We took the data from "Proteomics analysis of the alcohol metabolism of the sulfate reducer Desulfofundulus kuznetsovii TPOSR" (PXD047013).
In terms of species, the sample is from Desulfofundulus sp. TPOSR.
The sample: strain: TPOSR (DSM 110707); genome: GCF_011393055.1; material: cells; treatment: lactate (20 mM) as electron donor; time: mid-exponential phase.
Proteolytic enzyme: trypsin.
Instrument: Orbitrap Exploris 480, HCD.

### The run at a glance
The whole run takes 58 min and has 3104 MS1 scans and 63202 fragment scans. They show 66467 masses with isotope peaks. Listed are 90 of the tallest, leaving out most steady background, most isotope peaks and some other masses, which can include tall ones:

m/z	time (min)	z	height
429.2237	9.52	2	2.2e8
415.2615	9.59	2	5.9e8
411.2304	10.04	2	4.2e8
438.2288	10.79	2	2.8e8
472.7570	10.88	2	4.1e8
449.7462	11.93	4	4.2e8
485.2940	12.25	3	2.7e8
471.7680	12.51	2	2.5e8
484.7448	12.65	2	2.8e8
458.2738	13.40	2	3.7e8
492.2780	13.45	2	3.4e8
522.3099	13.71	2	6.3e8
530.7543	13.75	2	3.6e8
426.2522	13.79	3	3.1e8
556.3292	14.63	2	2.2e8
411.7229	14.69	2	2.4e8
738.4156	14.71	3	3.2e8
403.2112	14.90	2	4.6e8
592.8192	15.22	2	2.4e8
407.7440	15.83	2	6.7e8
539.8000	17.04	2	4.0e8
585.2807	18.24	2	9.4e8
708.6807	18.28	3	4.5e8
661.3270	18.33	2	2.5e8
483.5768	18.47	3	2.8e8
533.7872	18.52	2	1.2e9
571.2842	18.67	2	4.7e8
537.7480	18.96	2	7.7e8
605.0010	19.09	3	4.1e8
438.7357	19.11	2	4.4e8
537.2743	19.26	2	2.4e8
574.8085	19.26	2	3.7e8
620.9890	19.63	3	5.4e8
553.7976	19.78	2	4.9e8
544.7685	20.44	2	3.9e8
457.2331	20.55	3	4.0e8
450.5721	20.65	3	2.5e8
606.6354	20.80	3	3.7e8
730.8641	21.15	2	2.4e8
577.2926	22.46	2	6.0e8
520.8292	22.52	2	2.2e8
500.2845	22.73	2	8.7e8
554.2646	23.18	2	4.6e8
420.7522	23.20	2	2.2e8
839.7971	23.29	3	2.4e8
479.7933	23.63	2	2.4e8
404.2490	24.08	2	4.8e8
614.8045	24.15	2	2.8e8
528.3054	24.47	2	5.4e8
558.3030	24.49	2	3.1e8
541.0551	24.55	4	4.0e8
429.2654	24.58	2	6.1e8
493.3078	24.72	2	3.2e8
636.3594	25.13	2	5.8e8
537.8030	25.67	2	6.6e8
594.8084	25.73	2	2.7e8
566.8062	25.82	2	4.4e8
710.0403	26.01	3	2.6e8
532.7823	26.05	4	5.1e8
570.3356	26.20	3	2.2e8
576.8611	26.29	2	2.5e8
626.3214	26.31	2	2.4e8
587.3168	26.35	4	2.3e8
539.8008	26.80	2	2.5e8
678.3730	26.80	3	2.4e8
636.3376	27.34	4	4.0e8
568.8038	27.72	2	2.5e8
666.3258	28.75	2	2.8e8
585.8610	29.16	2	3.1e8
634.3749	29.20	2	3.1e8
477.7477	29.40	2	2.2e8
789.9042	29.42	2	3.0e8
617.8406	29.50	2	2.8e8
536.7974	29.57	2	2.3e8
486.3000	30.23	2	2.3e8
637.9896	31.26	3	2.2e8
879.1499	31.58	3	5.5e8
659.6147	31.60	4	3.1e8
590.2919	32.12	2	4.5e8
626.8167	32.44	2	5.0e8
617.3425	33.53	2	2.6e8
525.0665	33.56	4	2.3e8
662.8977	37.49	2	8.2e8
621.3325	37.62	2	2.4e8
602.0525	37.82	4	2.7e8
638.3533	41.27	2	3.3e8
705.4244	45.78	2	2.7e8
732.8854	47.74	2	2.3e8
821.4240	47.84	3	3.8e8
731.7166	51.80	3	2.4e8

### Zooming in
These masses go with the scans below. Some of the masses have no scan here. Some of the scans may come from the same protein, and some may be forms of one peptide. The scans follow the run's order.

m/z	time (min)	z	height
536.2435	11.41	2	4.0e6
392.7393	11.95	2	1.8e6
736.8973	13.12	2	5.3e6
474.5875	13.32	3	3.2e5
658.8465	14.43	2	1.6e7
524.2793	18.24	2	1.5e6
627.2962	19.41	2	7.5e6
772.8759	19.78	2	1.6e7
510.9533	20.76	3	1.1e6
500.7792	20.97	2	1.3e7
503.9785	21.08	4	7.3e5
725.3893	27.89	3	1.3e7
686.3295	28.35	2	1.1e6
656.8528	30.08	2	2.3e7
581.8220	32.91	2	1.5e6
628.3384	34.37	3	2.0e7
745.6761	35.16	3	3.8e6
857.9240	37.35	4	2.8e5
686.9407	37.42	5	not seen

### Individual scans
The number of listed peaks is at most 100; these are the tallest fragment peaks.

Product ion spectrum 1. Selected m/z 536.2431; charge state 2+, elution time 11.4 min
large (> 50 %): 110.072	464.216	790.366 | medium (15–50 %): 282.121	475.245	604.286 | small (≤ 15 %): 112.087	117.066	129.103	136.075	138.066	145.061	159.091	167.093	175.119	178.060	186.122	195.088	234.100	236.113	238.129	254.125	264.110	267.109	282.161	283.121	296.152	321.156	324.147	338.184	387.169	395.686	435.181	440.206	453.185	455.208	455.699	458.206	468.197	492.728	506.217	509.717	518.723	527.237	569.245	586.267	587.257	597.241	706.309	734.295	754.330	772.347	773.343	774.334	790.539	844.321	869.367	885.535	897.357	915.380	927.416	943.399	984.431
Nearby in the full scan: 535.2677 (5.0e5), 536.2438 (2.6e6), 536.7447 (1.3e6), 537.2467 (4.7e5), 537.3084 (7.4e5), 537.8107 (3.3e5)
Peptide call: SGHWEHYR
Estimated confidence: near certain, 99%
From: Threonine--tRNA ligase (thrS, A0A1M6F7E6, Desulfofundulus thermosubterraneus)
Peak annotations: 175.119 y1, 338.184 y2, 475.245 y3, 604.286 y4, 790.366 y5, 395.686 y5++, 927.416 y6, 464.216 y6++, 984.431 y7, 492.728 y7++, 145.061 b2, 282.121 b3, 468.197 b4, 597.241 b5, 734.295 b6, 897.357 b7, 321.156 y2-NH3, 458.206 y3-NH3, 586.267 y4-H2O, 587.257 y4-NH3, 772.347 y5-H2O, 773.343 y5-NH3, 387.169 y5-NH3++, 455.208 y6-H2O++, 455.699 y6-NH3++, 264.110 b3-H2O, 117.066 a2, 254.125 a3, 440.206 a4, 569.245 a5, 706.309 a6, 869.367 a7, 527.237 parent-H2O++, 167.093 internal GH-CO, 195.088 internal GH, 267.109 internal EH, 296.152 internal HW-CO, 324.147 internal HW, 110.072 immonium H, 112.087 immonium R-NH3, 136.075 immonium Y, 159.091 immonium W

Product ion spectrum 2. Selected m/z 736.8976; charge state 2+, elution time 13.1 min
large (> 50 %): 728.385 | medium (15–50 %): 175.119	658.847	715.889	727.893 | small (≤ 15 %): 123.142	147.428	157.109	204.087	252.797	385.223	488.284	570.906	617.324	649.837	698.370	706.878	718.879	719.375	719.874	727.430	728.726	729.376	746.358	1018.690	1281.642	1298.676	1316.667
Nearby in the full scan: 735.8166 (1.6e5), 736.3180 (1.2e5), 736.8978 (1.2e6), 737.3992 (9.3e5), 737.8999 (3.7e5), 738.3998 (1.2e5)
Peptide call: RVEVSREEALER
Estimated confidence: near certain, 99%
From: Threonine--tRNA ligase (thrS, A0A1M6F7E6, Desulfofundulus thermosubterraneus)
Peak annotations: 175.119 y1, 488.284 y4, 617.324 y5, 746.358 y6, 1316.667 y11, 658.847 y11++, 385.223 b3, 727.430 b6, 1298.676 b11, 649.837 b11++, 157.109 y1-H2O, 1281.642 b11-NH3, 727.893 parent-H2O++, 728.385 parent-NH3++

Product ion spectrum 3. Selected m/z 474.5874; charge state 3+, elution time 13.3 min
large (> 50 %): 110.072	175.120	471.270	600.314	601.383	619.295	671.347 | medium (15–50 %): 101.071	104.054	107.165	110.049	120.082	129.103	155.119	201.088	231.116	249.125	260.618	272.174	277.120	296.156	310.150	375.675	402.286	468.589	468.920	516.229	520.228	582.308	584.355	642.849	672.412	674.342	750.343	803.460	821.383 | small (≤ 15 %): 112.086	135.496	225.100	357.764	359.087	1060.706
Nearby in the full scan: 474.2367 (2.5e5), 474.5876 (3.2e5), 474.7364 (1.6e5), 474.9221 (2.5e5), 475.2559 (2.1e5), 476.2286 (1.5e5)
Peptide call: HSAAH[+15.9949]VMAQAVKR
Estimated confidence: near certain, 98%
From: Threonine--tRNA ligase (thrS, A0A1M6F7E6, Desulfofundulus thermosubterraneus)
Peak annotations: 175.120 y1, 402.286 y3, 601.383 y5, 672.412 y6, 803.460 y7, 642.849 y12++, 225.100 b2, 520.228 b5, 260.618 b5++, 619.295 b6, 310.150 b6++, 750.343 b7, 375.675 b7++, 821.383 b8, 584.355 y5-NH3, 468.589 parent-H2O+++, 468.920 parent-NH3+++, 231.116 internal VM, 101.071 immonium Q, 104.054 immonium M, 110.072 immonium H, 112.086 immonium R-NH3

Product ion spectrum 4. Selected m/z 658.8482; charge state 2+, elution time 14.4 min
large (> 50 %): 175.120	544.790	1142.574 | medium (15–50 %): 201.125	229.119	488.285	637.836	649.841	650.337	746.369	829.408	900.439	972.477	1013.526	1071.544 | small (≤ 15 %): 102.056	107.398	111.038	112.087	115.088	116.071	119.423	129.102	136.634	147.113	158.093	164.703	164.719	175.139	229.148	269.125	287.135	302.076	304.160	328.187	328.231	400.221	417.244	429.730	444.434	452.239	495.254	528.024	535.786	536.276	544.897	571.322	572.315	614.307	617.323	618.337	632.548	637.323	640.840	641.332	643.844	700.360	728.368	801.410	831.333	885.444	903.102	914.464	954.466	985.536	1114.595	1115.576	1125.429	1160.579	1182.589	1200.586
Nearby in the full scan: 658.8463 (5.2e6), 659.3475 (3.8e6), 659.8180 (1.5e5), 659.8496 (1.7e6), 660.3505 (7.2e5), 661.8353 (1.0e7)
Against scan 2, the neutral mass is about 156.10 Da lighter. Recurring here: scan 2's y1, y4, y5 and y6. Shifted by that mass: that scan's b3 to 229.119 (b2 here), b6 to 571.322 (b5 here), b11 to 1142.574 (b10 here).
Peptide call: VEVSREEALER
Estimated confidence: near certain, 99%
From: Threonine--tRNA ligase (thrS, A0A1M6F7E6, Desulfofundulus thermosubterraneus)
Peak annotations: 175.120 y1, 304.160 y2, 417.244 y3, 488.285 y4, 617.323 y5, 746.369 y6, 495.254 y8++, 544.790 y9++, 229.119 b2, 328.187 b3, 571.322 b5, 700.360 b6, 829.408 b7, 900.439 b8, 1013.526 b9, 1142.574 b10, 158.093 y1-NH3, 287.135 y2-NH3, 400.221 y3-NH3, 728.368 y6-H2O, 885.444 y7-NH3, 972.477 y8-NH3, 1071.544 y9-NH3, 535.786 y9-H2O++, 536.276 y9-NH3++, 1200.586 y10-NH3, 201.125 a2, 801.410 a7, 985.536 a9, 649.841 parent-H2O++, 650.337 parent-NH3++, 102.056 immonium E, 112.087 immonium R-NH3

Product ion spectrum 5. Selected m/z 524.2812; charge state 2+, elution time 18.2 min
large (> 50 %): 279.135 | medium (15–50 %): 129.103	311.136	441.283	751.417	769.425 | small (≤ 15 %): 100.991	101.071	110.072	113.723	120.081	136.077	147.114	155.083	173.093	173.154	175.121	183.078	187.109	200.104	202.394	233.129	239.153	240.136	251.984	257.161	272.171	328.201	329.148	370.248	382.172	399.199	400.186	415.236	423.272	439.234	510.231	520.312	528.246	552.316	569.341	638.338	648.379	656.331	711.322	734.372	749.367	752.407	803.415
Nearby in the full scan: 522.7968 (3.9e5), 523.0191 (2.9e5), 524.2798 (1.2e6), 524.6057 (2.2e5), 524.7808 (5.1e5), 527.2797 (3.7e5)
Peptide call: EAQAQKIPY
Estimated confidence: near certain, 98%
From: Threonine--tRNA ligase (thrS, A0A1M6F7E6, Desulfofundulus thermosubterraneus)
Peak annotations: 279.135 y2, 520.312 y4, 648.379 y5, 329.148 b3, 400.186 b4, 528.246 b5, 656.331 b6, 769.425 b7, 183.078 b2-H2O, 311.136 b3-H2O, 382.172 b4-H2O, 510.231 b5-H2O, 638.338 b6-H2O, 751.417 b7-H2O, 752.407 b7-NH3, 173.093 a2, 200.104 internal AQ, 257.161 internal QK, 328.201 internal AQK, 370.248 internal QKI, 399.199 internal AQAQ, 441.283 internal AQKI, 101.071 immonium Q, 136.077 immonium Y

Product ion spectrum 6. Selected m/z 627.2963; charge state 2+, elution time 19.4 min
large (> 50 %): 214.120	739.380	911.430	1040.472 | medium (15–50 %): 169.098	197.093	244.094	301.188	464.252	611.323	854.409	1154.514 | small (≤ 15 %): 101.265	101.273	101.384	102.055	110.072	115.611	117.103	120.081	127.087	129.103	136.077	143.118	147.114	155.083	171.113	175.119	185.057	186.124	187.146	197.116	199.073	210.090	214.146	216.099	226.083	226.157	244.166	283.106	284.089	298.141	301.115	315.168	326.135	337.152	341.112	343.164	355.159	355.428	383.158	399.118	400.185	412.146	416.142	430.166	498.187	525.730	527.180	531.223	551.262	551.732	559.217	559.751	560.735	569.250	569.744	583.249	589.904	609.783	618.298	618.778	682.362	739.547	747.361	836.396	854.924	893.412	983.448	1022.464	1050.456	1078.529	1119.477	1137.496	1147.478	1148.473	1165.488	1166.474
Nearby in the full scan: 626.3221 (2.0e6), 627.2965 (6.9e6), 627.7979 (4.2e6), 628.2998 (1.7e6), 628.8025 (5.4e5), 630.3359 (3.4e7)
Peptide call: VNEGDGAFYGPK
Estimated confidence: near certain, 99%
From: Threonine--tRNA ligase (thrS, A0A1M6F7E6, Desulfofundulus thermosubterraneus)
Peak annotations: 147.114 y1, 244.166 y2, 301.188 y3, 464.252 y4, 611.323 y5, 682.362 y6, 739.380 y7, 854.409 y8, 911.430 y9, 1040.472 y10, 1154.514 y11, 214.120 b2, 343.164 b3, 400.185 b4, 129.103 y1-H2O, 226.157 y2-H2O, 836.396 y8-H2O, 893.412 y9-H2O, 1022.464 y10-H2O, 1137.496 y11-NH3, 569.250 y11-NH3++, 197.093 b2-NH3, 326.135 b3-NH3, 383.158 b4-NH3, 498.187 b5-NH3, 186.124 a2, 315.168 a3, 618.778 parent-NH3++, 127.087 internal GP-CO, 155.083 internal GP, 216.099 internal NE-CO, 226.083 internal NE-H2O, 244.094 internal NE, 283.106 internal NEG-H2O, 301.115 internal NEG, 416.142 internal NEGD, 102.055 immonium E, 120.081 immonium F, 136.077 immonium Y

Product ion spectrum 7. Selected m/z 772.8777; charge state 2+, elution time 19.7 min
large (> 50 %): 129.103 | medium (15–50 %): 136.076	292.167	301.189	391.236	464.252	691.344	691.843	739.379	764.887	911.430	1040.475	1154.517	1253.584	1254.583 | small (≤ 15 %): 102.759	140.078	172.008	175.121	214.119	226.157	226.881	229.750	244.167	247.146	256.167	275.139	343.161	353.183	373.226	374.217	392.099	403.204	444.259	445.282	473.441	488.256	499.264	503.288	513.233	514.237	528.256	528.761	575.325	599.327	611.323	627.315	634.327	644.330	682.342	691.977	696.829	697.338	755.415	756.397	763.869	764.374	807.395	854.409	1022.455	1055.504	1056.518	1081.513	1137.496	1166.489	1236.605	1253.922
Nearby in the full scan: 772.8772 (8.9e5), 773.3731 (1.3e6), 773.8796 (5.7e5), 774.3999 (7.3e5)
Compared with scan 6, this peptide measures about 291.16 Da heavier. Shared peaks include that scan's y3, y4, y5, y7, y8, y9, y10 and y11. Shifted by that mass: that scan's b3 to 634.327 (b5 here), b4 to 691.344 (b6 here).
Peptide call: YKVNEGDGAFYGPK
Estimated confidence: near certain, 99%
From: Threonine--tRNA ligase (thrS, A0A1M6F7E6, Desulfofundulus thermosubterraneus)
Peak annotations: 244.167 y2, 301.189 y3, 464.252 y4, 611.323 y5, 739.379 y7, 854.409 y8, 911.430 y9, 1040.475 y10, 1154.517 y11, 1253.584 y12, 292.167 b2, 391.236 b3, 634.327 b5, 691.344 b6, 129.103 y1-H2O, 226.157 y2-H2O, 1022.455 y10-H2O, 1137.496 y11-NH3, 682.342 y13-H2O++, 275.139 b2-NH3, 373.226 b3-H2O, 488.256 b4-NH3, 763.869 parent-H2O++, 214.119 internal VN, 343.161 internal VNE, 136.076 immonium Y, 1254.583 y12 M+1

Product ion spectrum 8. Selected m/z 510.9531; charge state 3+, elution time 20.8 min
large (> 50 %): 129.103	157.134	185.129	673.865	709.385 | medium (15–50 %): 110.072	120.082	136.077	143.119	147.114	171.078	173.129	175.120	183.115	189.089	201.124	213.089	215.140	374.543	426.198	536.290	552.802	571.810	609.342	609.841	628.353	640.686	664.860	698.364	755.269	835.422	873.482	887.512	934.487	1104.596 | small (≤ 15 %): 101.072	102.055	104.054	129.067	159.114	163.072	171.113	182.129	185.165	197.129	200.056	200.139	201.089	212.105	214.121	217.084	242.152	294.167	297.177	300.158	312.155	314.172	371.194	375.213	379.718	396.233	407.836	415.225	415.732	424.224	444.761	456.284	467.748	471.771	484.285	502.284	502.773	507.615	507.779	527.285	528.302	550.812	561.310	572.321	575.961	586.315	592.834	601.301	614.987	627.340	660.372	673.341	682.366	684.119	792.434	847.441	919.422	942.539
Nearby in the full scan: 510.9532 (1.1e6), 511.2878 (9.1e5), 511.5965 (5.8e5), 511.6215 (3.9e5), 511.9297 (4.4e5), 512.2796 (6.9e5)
Peptide call: LAELGLVHRHELSG
Estimated confidence: near certain, 99%
From: Threonine--tRNA ligase (thrS, A0A1M6F7E6, Desulfofundulus thermosubterraneus)
Peak annotations: 163.072 y2, 698.364 y6, 835.422 y7, 934.487 y8, 467.748 y8++, 1104.596 y10, 552.802 y10++, 609.342 y11++, 673.865 y12++, 709.385 y13++, 185.129 b2, 314.172 b3, 628.353 b11++, 664.860 y12-H2O++, 157.134 a2, 300.158 internal ELG, 371.194 internal AELG, 102.055 immonium E, 110.072 immonium H, 609.841 y11++ M+1

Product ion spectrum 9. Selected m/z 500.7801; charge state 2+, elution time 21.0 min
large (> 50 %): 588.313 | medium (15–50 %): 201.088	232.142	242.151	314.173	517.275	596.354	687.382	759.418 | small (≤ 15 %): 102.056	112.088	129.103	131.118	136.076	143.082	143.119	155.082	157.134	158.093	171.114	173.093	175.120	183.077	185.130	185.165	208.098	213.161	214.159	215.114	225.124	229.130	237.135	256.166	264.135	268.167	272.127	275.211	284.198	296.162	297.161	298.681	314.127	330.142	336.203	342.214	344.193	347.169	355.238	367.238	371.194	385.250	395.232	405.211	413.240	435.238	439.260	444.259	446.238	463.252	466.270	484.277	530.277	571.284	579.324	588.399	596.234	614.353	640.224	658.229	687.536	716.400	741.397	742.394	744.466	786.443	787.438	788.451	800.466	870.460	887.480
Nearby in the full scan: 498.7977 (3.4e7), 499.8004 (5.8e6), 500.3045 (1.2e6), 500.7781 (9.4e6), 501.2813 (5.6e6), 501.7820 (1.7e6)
Peptide call: EALVAAVDGR
Estimated confidence: very likely, 90%
From: Threonine--tRNA ligase (thrS, A0A1M6F7E6, Desulfofundulus thermosubterraneus)
Peak annotations: 175.120 y1, 232.142 y2, 347.169 y3, 446.238 y4, 517.275 y5, 588.313 y6, 687.382 y7, 344.193 y7++, 800.466 y8, 201.088 b2, 314.173 b3, 413.240 b4, 484.277 b5, 158.093 y1-NH3, 215.114 y2-NH3, 330.142 y3-NH3, 571.284 y6-NH3, 183.077 b2-H2O, 296.162 b3-H2O, 395.232 b4-H2O, 466.270 b5-H2O, 102.056 a1, 173.093 a2, 143.082 internal AA, 143.119 internal VA-CO, 157.134 internal AL-CO, 171.114 internal VA, 185.130 internal AL, 185.165 internal LV-CO, 213.161 internal LV, 242.151 internal VAA, 272.127 internal VDG, 284.198 internal ALV, 355.238 internal ALVA, 112.088 immonium R-NH3

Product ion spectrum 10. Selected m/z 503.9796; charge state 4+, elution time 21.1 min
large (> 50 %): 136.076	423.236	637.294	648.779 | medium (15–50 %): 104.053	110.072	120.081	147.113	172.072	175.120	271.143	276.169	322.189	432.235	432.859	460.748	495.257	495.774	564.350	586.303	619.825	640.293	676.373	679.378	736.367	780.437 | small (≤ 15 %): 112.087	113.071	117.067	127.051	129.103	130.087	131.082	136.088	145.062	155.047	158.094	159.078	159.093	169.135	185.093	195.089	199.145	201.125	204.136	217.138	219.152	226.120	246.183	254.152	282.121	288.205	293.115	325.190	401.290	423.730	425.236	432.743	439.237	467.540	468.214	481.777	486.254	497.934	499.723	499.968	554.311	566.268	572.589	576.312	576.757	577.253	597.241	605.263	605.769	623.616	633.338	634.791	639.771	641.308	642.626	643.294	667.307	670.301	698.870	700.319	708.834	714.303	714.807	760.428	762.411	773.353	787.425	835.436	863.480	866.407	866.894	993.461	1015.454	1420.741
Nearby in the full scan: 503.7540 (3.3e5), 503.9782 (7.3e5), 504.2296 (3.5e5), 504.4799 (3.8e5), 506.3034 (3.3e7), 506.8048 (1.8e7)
Relative to scan 1, the neutral mass is about 941.42 Da heavier. Shared peaks include that scan's b2, b3, b5 and y1. Moved by the same mass, divided by the ion's charge: scan 1's y5++ to 866.407 (y12++ here).
Peptide call: SGHWEHYRENMYFTR
Estimated confidence: near certain, 99%
From: Threonine--tRNA ligase (thrS, A0A1M6F7E6, Desulfofundulus thermosubterraneus)
Peak annotations: 175.120 y1, 276.169 y2, 423.236 y3, 586.303 y4, 640.293 y9++, 708.834 y10++, 773.353 y11++, 866.407 y12++, 623.616 y13+++, 642.626 y14+++, 145.062 b2, 282.121 b3, 597.241 b5, 648.779 b10++, 432.859 b10+++, 714.303 b11++, 158.094 y1-NH3, 700.319 y5-NH3, 127.051 b2-H2O, 639.771 b10-H2O++, 117.067 a2, 499.723 parent-NH3++++, 104.053 immonium M, 110.072 immonium H, 112.087 immonium R-NH3, 120.081 immonium F, 136.076 immonium Y, 159.093 immonium W, 714.807 b11++ M+1
Apparently also in the isolation window: GNVVAEDFR [z=2] - 172.072 b2, 271.143 b3, 322.189 y2, 637.294 y5, 736.367 y6, 835.436 y7

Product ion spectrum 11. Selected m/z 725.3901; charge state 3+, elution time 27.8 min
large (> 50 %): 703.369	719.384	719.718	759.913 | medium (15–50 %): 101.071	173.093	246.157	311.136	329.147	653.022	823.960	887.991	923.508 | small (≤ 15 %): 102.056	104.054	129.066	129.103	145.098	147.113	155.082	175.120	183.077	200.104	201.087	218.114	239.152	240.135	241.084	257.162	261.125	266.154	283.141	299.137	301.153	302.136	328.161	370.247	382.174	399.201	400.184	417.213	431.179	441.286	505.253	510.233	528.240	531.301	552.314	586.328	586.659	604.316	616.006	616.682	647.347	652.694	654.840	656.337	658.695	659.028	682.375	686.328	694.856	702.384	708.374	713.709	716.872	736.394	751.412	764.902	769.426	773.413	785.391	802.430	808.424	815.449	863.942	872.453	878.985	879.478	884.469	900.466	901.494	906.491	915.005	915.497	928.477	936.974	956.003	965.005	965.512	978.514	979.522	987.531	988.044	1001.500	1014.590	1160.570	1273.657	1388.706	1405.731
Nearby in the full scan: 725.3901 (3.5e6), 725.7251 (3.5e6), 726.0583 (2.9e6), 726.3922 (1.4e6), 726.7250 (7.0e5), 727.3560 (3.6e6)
Against scan 5, the neutral mass is about 1126.60 Da heavier. Shared peaks include that scan's b3, b4, b5, b6 and b7. Shifted by that mass: scan 5's y2 to 1405.731 (y12 here).
Peptide call: EAQAQKIPYMLVVGDREAR
Estimated confidence: near certain, 99%
From: Threonine--tRNA ligase (thrS, A0A1M6F7E6, Desulfofundulus thermosubterraneus)
Peak annotations: 175.120 y1, 246.157 y2, 531.301 y4, 266.154 y4++, 802.430 y7, 901.494 y8, 654.840 y11++, 1405.731 y12, 703.369 y12++, 759.913 y13++, 823.960 y14++, 887.991 y15++, 923.508 y16++, 616.006 y16+++, 987.531 y17++, 658.695 y17+++, 682.375 y18+++, 201.087 b2, 329.147 b3, 400.184 b4, 528.240 b5, 656.337 b6, 769.426 b7, 1160.570 b10, 1273.657 b11, 736.394 b13++, 900.466 b16++, 965.005 b17++, 686.328 y6-NH3, 785.391 y7-NH3, 884.469 y8-NH3, 1388.706 y12-NH3, 694.856 y12-NH3++, 815.449 y14-NH3++, 878.985 y15-H2O++, 879.478 y15-NH3++, 915.005 y16-NH3++, 183.077 b2-H2O, 311.136 b3-H2O, 382.174 b4-H2O, 510.233 b5-H2O, 751.412 b7-H2O, 956.003 b17-H2O++, 102.056 a1, 173.093 a2, 301.153 a3, 719.384 parent-H2O+++, 719.718 parent-NH3+++, 200.104 internal AQ, 257.162 internal QK, 261.125 internal PY, 328.161 internal QAQ, 370.247 internal QKI, 399.201 internal AQAQ, 441.286 internal AQKI, 505.253 internal IPYM, 604.316 internal PYMLV, 101.071 immonium Q, 104.054 immonium M, 659.028 y17+++ M+1, 965.512 b17++ M+1

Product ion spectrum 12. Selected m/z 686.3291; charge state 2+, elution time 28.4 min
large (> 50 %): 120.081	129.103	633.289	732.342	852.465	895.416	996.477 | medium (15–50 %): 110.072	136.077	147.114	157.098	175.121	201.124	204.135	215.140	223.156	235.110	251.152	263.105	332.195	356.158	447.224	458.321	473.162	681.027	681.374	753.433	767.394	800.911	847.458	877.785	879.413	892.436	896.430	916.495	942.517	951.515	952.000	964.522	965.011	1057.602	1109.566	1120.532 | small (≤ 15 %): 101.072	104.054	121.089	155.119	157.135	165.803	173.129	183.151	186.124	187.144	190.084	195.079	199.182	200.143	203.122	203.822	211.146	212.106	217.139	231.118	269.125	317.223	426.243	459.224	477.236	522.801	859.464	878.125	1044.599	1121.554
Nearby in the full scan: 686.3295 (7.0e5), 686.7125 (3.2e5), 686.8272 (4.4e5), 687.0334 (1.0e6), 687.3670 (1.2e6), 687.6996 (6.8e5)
Peptide call: FDLTYVGEDGQK
Estimated confidence: near certain, 99%
From: Threonine--tRNA ligase (thrS, A0A1M6F7E6, Desulfofundulus thermosubterraneus)
Peak annotations: 147.114 y1, 332.195 y3, 447.224 y4, 633.289 y6, 895.416 y8, 996.477 y9, 1109.566 y10, 263.105 b2, 477.236 b4, 129.103 y1-H2O, 459.224 b4-H2O, 235.110 a2, 101.072 immonium Q, 120.081 immonium F, 136.077 immonium Y

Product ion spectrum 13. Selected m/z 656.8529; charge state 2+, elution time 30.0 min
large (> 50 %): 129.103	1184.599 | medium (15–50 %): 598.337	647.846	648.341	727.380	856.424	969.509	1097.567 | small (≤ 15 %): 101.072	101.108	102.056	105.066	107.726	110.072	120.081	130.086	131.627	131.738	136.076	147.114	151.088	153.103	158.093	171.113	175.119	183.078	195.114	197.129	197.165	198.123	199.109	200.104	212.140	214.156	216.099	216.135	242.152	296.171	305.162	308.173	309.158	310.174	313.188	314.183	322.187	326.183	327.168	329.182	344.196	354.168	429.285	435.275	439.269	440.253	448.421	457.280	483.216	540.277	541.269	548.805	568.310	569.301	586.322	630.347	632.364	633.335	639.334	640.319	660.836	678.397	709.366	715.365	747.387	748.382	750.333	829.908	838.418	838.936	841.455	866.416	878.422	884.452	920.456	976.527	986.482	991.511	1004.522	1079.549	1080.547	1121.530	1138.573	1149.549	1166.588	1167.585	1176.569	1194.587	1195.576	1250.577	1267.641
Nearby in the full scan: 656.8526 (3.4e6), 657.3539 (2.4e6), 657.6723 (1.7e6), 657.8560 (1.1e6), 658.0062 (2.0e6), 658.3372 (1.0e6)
Peptide call: KSQLEEYLFR
Estimated confidence: near certain, 99%
From: Threonine--tRNA ligase (thrS, A0A1M6F7E6, Desulfofundulus thermosubterraneus)
Peak annotations: 175.119 y1, 322.187 y2, 435.275 y3, 598.337 y4, 727.380 y5, 856.424 y6, 969.509 y7, 1097.567 y8, 1184.599 y9, 216.135 b2, 344.196 b3, 457.280 b4, 586.322 b5, 715.365 b6, 878.422 b7, 991.511 b8, 1138.573 b9, 158.093 y1-NH3, 305.162 y2-NH3, 709.366 y5-H2O, 838.418 y6-H2O, 1079.549 y8-H2O, 1080.547 y8-NH3, 540.277 y8-H2O++, 1166.588 y9-H2O, 198.123 b2-H2O, 199.109 b2-NH3, 326.183 b3-H2O, 327.168 b3-NH3, 439.269 b4-H2O, 440.253 b4-NH3, 568.310 b5-H2O, 569.301 b5-NH3, 101.108 a1, 429.285 a4, 647.846 parent-H2O++, 648.341 parent-NH3++, 214.156 internal QL-CO, 216.099 internal SQ, 242.152 internal QL, 329.182 internal SQL, 101.072 immonium Q, 102.056 immonium E, 120.081 immonium F, 136.076 immonium Y, 1167.585 y9-H2O M+1

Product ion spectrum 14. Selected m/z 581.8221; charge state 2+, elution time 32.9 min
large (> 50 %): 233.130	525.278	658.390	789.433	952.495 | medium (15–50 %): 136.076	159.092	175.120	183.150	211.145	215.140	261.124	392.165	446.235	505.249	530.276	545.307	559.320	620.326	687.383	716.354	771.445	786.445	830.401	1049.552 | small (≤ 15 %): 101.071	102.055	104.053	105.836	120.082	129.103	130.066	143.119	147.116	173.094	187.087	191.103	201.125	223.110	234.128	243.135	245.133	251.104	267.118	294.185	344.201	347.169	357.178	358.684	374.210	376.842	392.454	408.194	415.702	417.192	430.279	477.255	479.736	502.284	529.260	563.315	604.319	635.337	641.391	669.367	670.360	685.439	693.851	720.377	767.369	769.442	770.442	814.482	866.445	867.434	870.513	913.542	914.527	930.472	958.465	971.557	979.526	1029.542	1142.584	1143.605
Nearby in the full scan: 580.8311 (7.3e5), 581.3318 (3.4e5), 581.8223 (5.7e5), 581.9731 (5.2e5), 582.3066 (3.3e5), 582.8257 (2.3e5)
Peptide call: IPYMLVVGDR
Estimated confidence: near certain, 99%
From: Threonine--tRNA ligase (thrS, A0A1M6F7E6, Desulfofundulus thermosubterraneus)
Peak annotations: 175.120 y1, 347.169 y3, 446.235 y4, 545.307 y5, 658.390 y6, 789.433 y7, 952.495 y8, 1049.552 y9, 525.278 y9++, 211.145 b2, 374.210 b3, 505.249 b4, 183.150 a2, 477.255 a4, 233.130 internal PY-CO, 245.133 internal ML, 261.124 internal PY, 344.201 internal MLV, 392.165 internal PYM, 408.194 internal YML, 604.319 internal PYMLV, 104.053 immonium M, 136.076 immonium Y

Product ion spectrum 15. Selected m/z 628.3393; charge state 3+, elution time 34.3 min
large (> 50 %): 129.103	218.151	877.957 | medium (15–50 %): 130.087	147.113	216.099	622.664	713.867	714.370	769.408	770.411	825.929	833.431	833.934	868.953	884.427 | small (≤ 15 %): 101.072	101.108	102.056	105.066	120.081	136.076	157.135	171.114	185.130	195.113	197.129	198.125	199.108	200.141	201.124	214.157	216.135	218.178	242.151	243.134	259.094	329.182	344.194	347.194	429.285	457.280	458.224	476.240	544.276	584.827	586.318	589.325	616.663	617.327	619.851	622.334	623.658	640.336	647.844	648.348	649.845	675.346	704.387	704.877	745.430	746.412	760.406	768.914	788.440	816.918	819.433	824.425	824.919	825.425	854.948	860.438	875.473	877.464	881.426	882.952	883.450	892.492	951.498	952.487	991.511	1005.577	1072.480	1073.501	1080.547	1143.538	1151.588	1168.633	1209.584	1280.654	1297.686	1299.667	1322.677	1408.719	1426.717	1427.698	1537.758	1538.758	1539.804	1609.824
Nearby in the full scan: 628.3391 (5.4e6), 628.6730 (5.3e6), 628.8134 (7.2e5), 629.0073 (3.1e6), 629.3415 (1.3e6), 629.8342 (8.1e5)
Against scan 13, the neutral mass is about 570.30 Da heavier. Shared peaks include that scan's b2, b3, b4, b5 and b8. Shifted by that mass: that scan's y1 to 745.430 (y6 here), y2 to 892.492 (y7 here), y3 to 1005.577 (y8 here), y4 to 1168.633 (y9 here), y5 to 1297.686 (y10 here).
Peptide call: KSQLEEYLFRIEEAK
Estimated confidence: near certain, 99%
From: Threonine--tRNA ligase (thrS, A0A1M6F7E6, Desulfofundulus thermosubterraneus)
Peak annotations: 147.113 y1, 218.151 y2, 347.194 y3, 476.240 y4, 589.325 y5, 745.430 y6, 892.492 y7, 1005.577 y8, 1168.633 y9, 584.827 y9++, 1297.686 y10, 1426.717 y11, 713.867 y11++, 1539.804 y12, 770.411 y12++, 877.957 y14++, 216.135 b2, 344.194 b3, 457.280 b4, 586.318 b5, 991.511 b8, 647.844 b10++, 704.387 b11++, 768.914 b12++, 833.431 b13++, 868.953 b14++, 129.103 y1-H2O, 130.087 y1-NH3, 200.141 y2-H2O, 201.124 y2-NH3, 329.182 y3-H2O, 458.224 y4-H2O, 875.473 y7-NH3, 1280.654 y10-NH3, 640.336 y10-H2O++, 1408.719 y11-H2O, 825.425 y13-H2O++, 825.929 y13-NH3++, 198.125 b2-H2O, 199.108 b2-NH3, 760.406 b12-NH3++, 824.425 b13-H2O++, 824.919 b13-NH3++, 860.438 b14-NH3++, 101.108 a1, 429.285 a4, 622.334 parent-H2O+++, 622.664 parent-NH3+++, 214.157 internal QL-CO, 216.099 internal SQ, 242.151 internal QL, 243.134 internal LE, 259.094 internal EE, 101.072 immonium Q, 102.056 immonium E, 120.081 immonium F, 136.076 immonium Y, 648.348 b10++ M+1, 714.370 y11++ M+1, 769.408 b12++ M+1, 833.934 b13++ M+1

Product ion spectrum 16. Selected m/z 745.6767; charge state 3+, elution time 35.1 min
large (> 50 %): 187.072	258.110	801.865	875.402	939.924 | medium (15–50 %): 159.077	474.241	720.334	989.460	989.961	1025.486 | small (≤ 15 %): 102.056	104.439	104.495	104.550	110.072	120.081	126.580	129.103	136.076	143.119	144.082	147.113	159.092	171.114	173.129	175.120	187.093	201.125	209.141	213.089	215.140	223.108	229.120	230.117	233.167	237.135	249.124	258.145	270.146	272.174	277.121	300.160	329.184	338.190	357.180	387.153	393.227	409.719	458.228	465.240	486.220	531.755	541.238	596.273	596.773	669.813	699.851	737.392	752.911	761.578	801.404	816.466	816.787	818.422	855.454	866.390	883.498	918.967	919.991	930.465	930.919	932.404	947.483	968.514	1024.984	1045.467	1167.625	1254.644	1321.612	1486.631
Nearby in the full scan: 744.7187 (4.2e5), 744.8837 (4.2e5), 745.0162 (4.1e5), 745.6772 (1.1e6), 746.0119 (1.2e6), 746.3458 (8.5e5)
Peptide call: DAAVEFYTFEDEPGRDAFR
Estimated confidence: near certain, 99%
From: Threonine--tRNA ligase (thrS, A0A1M6F7E6, Desulfofundulus thermosubterraneus)
Peak annotations: 175.120 y1, 393.227 y3, 818.422 y7, 409.719 y7++, 947.483 y8, 474.241 y8++, 531.755 y9++, 596.273 y10++, 669.813 y11++, 720.334 y12++, 801.865 y13++, 875.402 y14++, 939.924 y15++, 989.460 y16++, 1024.984 y17++, 187.072 b2, 258.110 b3, 357.180 b4, 486.220 b5, 801.404 y7-NH3, 465.240 y8-H2O++, 1045.467 y9-NH3, 866.390 y14-H2O++, 930.919 y15-H2O++, 159.077 a2, 230.117 a3, 329.184 a4, 458.228 a5, 143.119 internal AV-CO, 171.114 internal AV, 201.125 internal VE-CO, 229.120 internal VE, 249.124 internal TF, 277.121 internal EF, 102.056 immonium E, 120.081 immonium F, 136.076 immonium Y, 596.773 y10++ M+1, 989.961 y16++ M+1, 1025.486 y17++ M+1

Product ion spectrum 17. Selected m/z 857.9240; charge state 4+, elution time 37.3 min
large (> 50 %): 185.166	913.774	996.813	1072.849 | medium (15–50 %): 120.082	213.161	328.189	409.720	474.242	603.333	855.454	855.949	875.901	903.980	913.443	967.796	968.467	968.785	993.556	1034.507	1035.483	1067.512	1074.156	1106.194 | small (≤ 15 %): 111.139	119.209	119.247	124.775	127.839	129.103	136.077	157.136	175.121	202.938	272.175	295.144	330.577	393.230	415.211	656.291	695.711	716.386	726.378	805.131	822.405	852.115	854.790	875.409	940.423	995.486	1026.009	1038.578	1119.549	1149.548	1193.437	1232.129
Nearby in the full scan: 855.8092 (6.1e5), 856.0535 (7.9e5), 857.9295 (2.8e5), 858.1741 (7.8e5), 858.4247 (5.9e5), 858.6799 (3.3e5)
Against scan 16, the neutral mass is about 1193.66 Da heavier. The peaks in common include that scan's y1, y3, y7++, y8++ and y14++.
Peptide call: LVDLSYPLHRDAAVEFYTFEDEPGRDAFR
Estimated confidence: very likely, 90%
From: Threonine--tRNA ligase (thrS, A0A1M6F7E6, Desulfofundulus thermosubterraneus)
Peak annotations: 175.121 y1, 393.230 y3, 409.720 y7++, 474.242 y8++, 875.409 y14++, 913.443 y23+++, 967.796 y24+++, 996.813 y25+++, 1034.507 y26+++, 1072.849 y27+++, 213.161 b2, 328.189 b3, 1038.578 b9, 185.166 a2, 120.082 immonium F, 136.077 immonium Y, 913.774 y23+++ M+1

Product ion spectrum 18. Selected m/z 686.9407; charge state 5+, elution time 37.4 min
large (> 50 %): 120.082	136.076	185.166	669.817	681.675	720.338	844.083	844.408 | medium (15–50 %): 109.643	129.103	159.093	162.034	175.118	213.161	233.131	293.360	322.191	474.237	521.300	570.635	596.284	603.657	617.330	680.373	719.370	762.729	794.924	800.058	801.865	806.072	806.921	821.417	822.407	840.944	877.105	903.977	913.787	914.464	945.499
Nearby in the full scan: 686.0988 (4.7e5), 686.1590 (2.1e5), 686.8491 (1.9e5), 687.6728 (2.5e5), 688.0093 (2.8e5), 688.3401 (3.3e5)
Peptide call: LVDLSYPLHRDAAVEFYTFEDEPGRDAFR at M+2
Estimated confidence: very likely, 90%
From: Threonine--tRNA ligase (thrS, A0A1M6F7E6, Desulfofundulus thermosubterraneus)
Peak annotations: 175.118 y1, 322.191 y2, 474.237 y8++, 596.284 y10++, 669.817 y11++, 720.338 y12++, 801.865 y13++, 213.161 b2, 185.166 a2, 120.082 immonium F, 136.076 immonium Y

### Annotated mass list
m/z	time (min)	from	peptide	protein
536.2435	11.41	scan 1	SGHWEHYR	thrS
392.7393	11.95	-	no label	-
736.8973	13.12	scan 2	RVEVSREEALER	thrS
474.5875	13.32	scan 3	HSAAH[+15.9949]VMAQAVKR	thrS
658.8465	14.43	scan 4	VEVSREEALER	thrS
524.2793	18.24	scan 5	EAQAQKIPY	thrS
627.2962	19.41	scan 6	VNEGDGAFYGPK	thrS
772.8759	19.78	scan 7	YKVNEGDGAFYGPK	thrS
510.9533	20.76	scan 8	LAELGLVHRHELSG	thrS
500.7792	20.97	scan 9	EALVAAVDGR	thrS
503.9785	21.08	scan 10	SGHWEHYRENMYFTR	thrS
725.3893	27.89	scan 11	EAQAQKIPYMLVVGDREAR	thrS
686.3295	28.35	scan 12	FDLTYVGEDGQK	thrS
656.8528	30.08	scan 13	KSQLEEYLFR	thrS
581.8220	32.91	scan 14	IPYMLVVGDR	thrS
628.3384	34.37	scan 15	KSQLEEYLFRIEEAK	thrS
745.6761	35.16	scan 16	DAAVEFYTFEDEPGRDAFR	thrS
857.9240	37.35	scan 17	LVDLSYPLHRDAAVEFYTFEDEPGRDAFR	thrS
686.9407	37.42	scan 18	LVDLSYPLHRDAAVEFYTFEDEPGRDAFR at M+2	thrS

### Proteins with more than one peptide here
- Scans 1, 2, 3, 4, 5, 6, 7, 8, 9, 10, 11, 12, 13, 14, 15, 16, 17 and 18: 17 peptides of Threonine--tRNA ligase (thrS, A0A1M6F7E6, Desulfofundulus thermosubterraneus). These scans cover residues 34-85, 136-147, 225-239, 306-320, 354-367, 450-463, 491-502 and 582-600 of its 636 residues.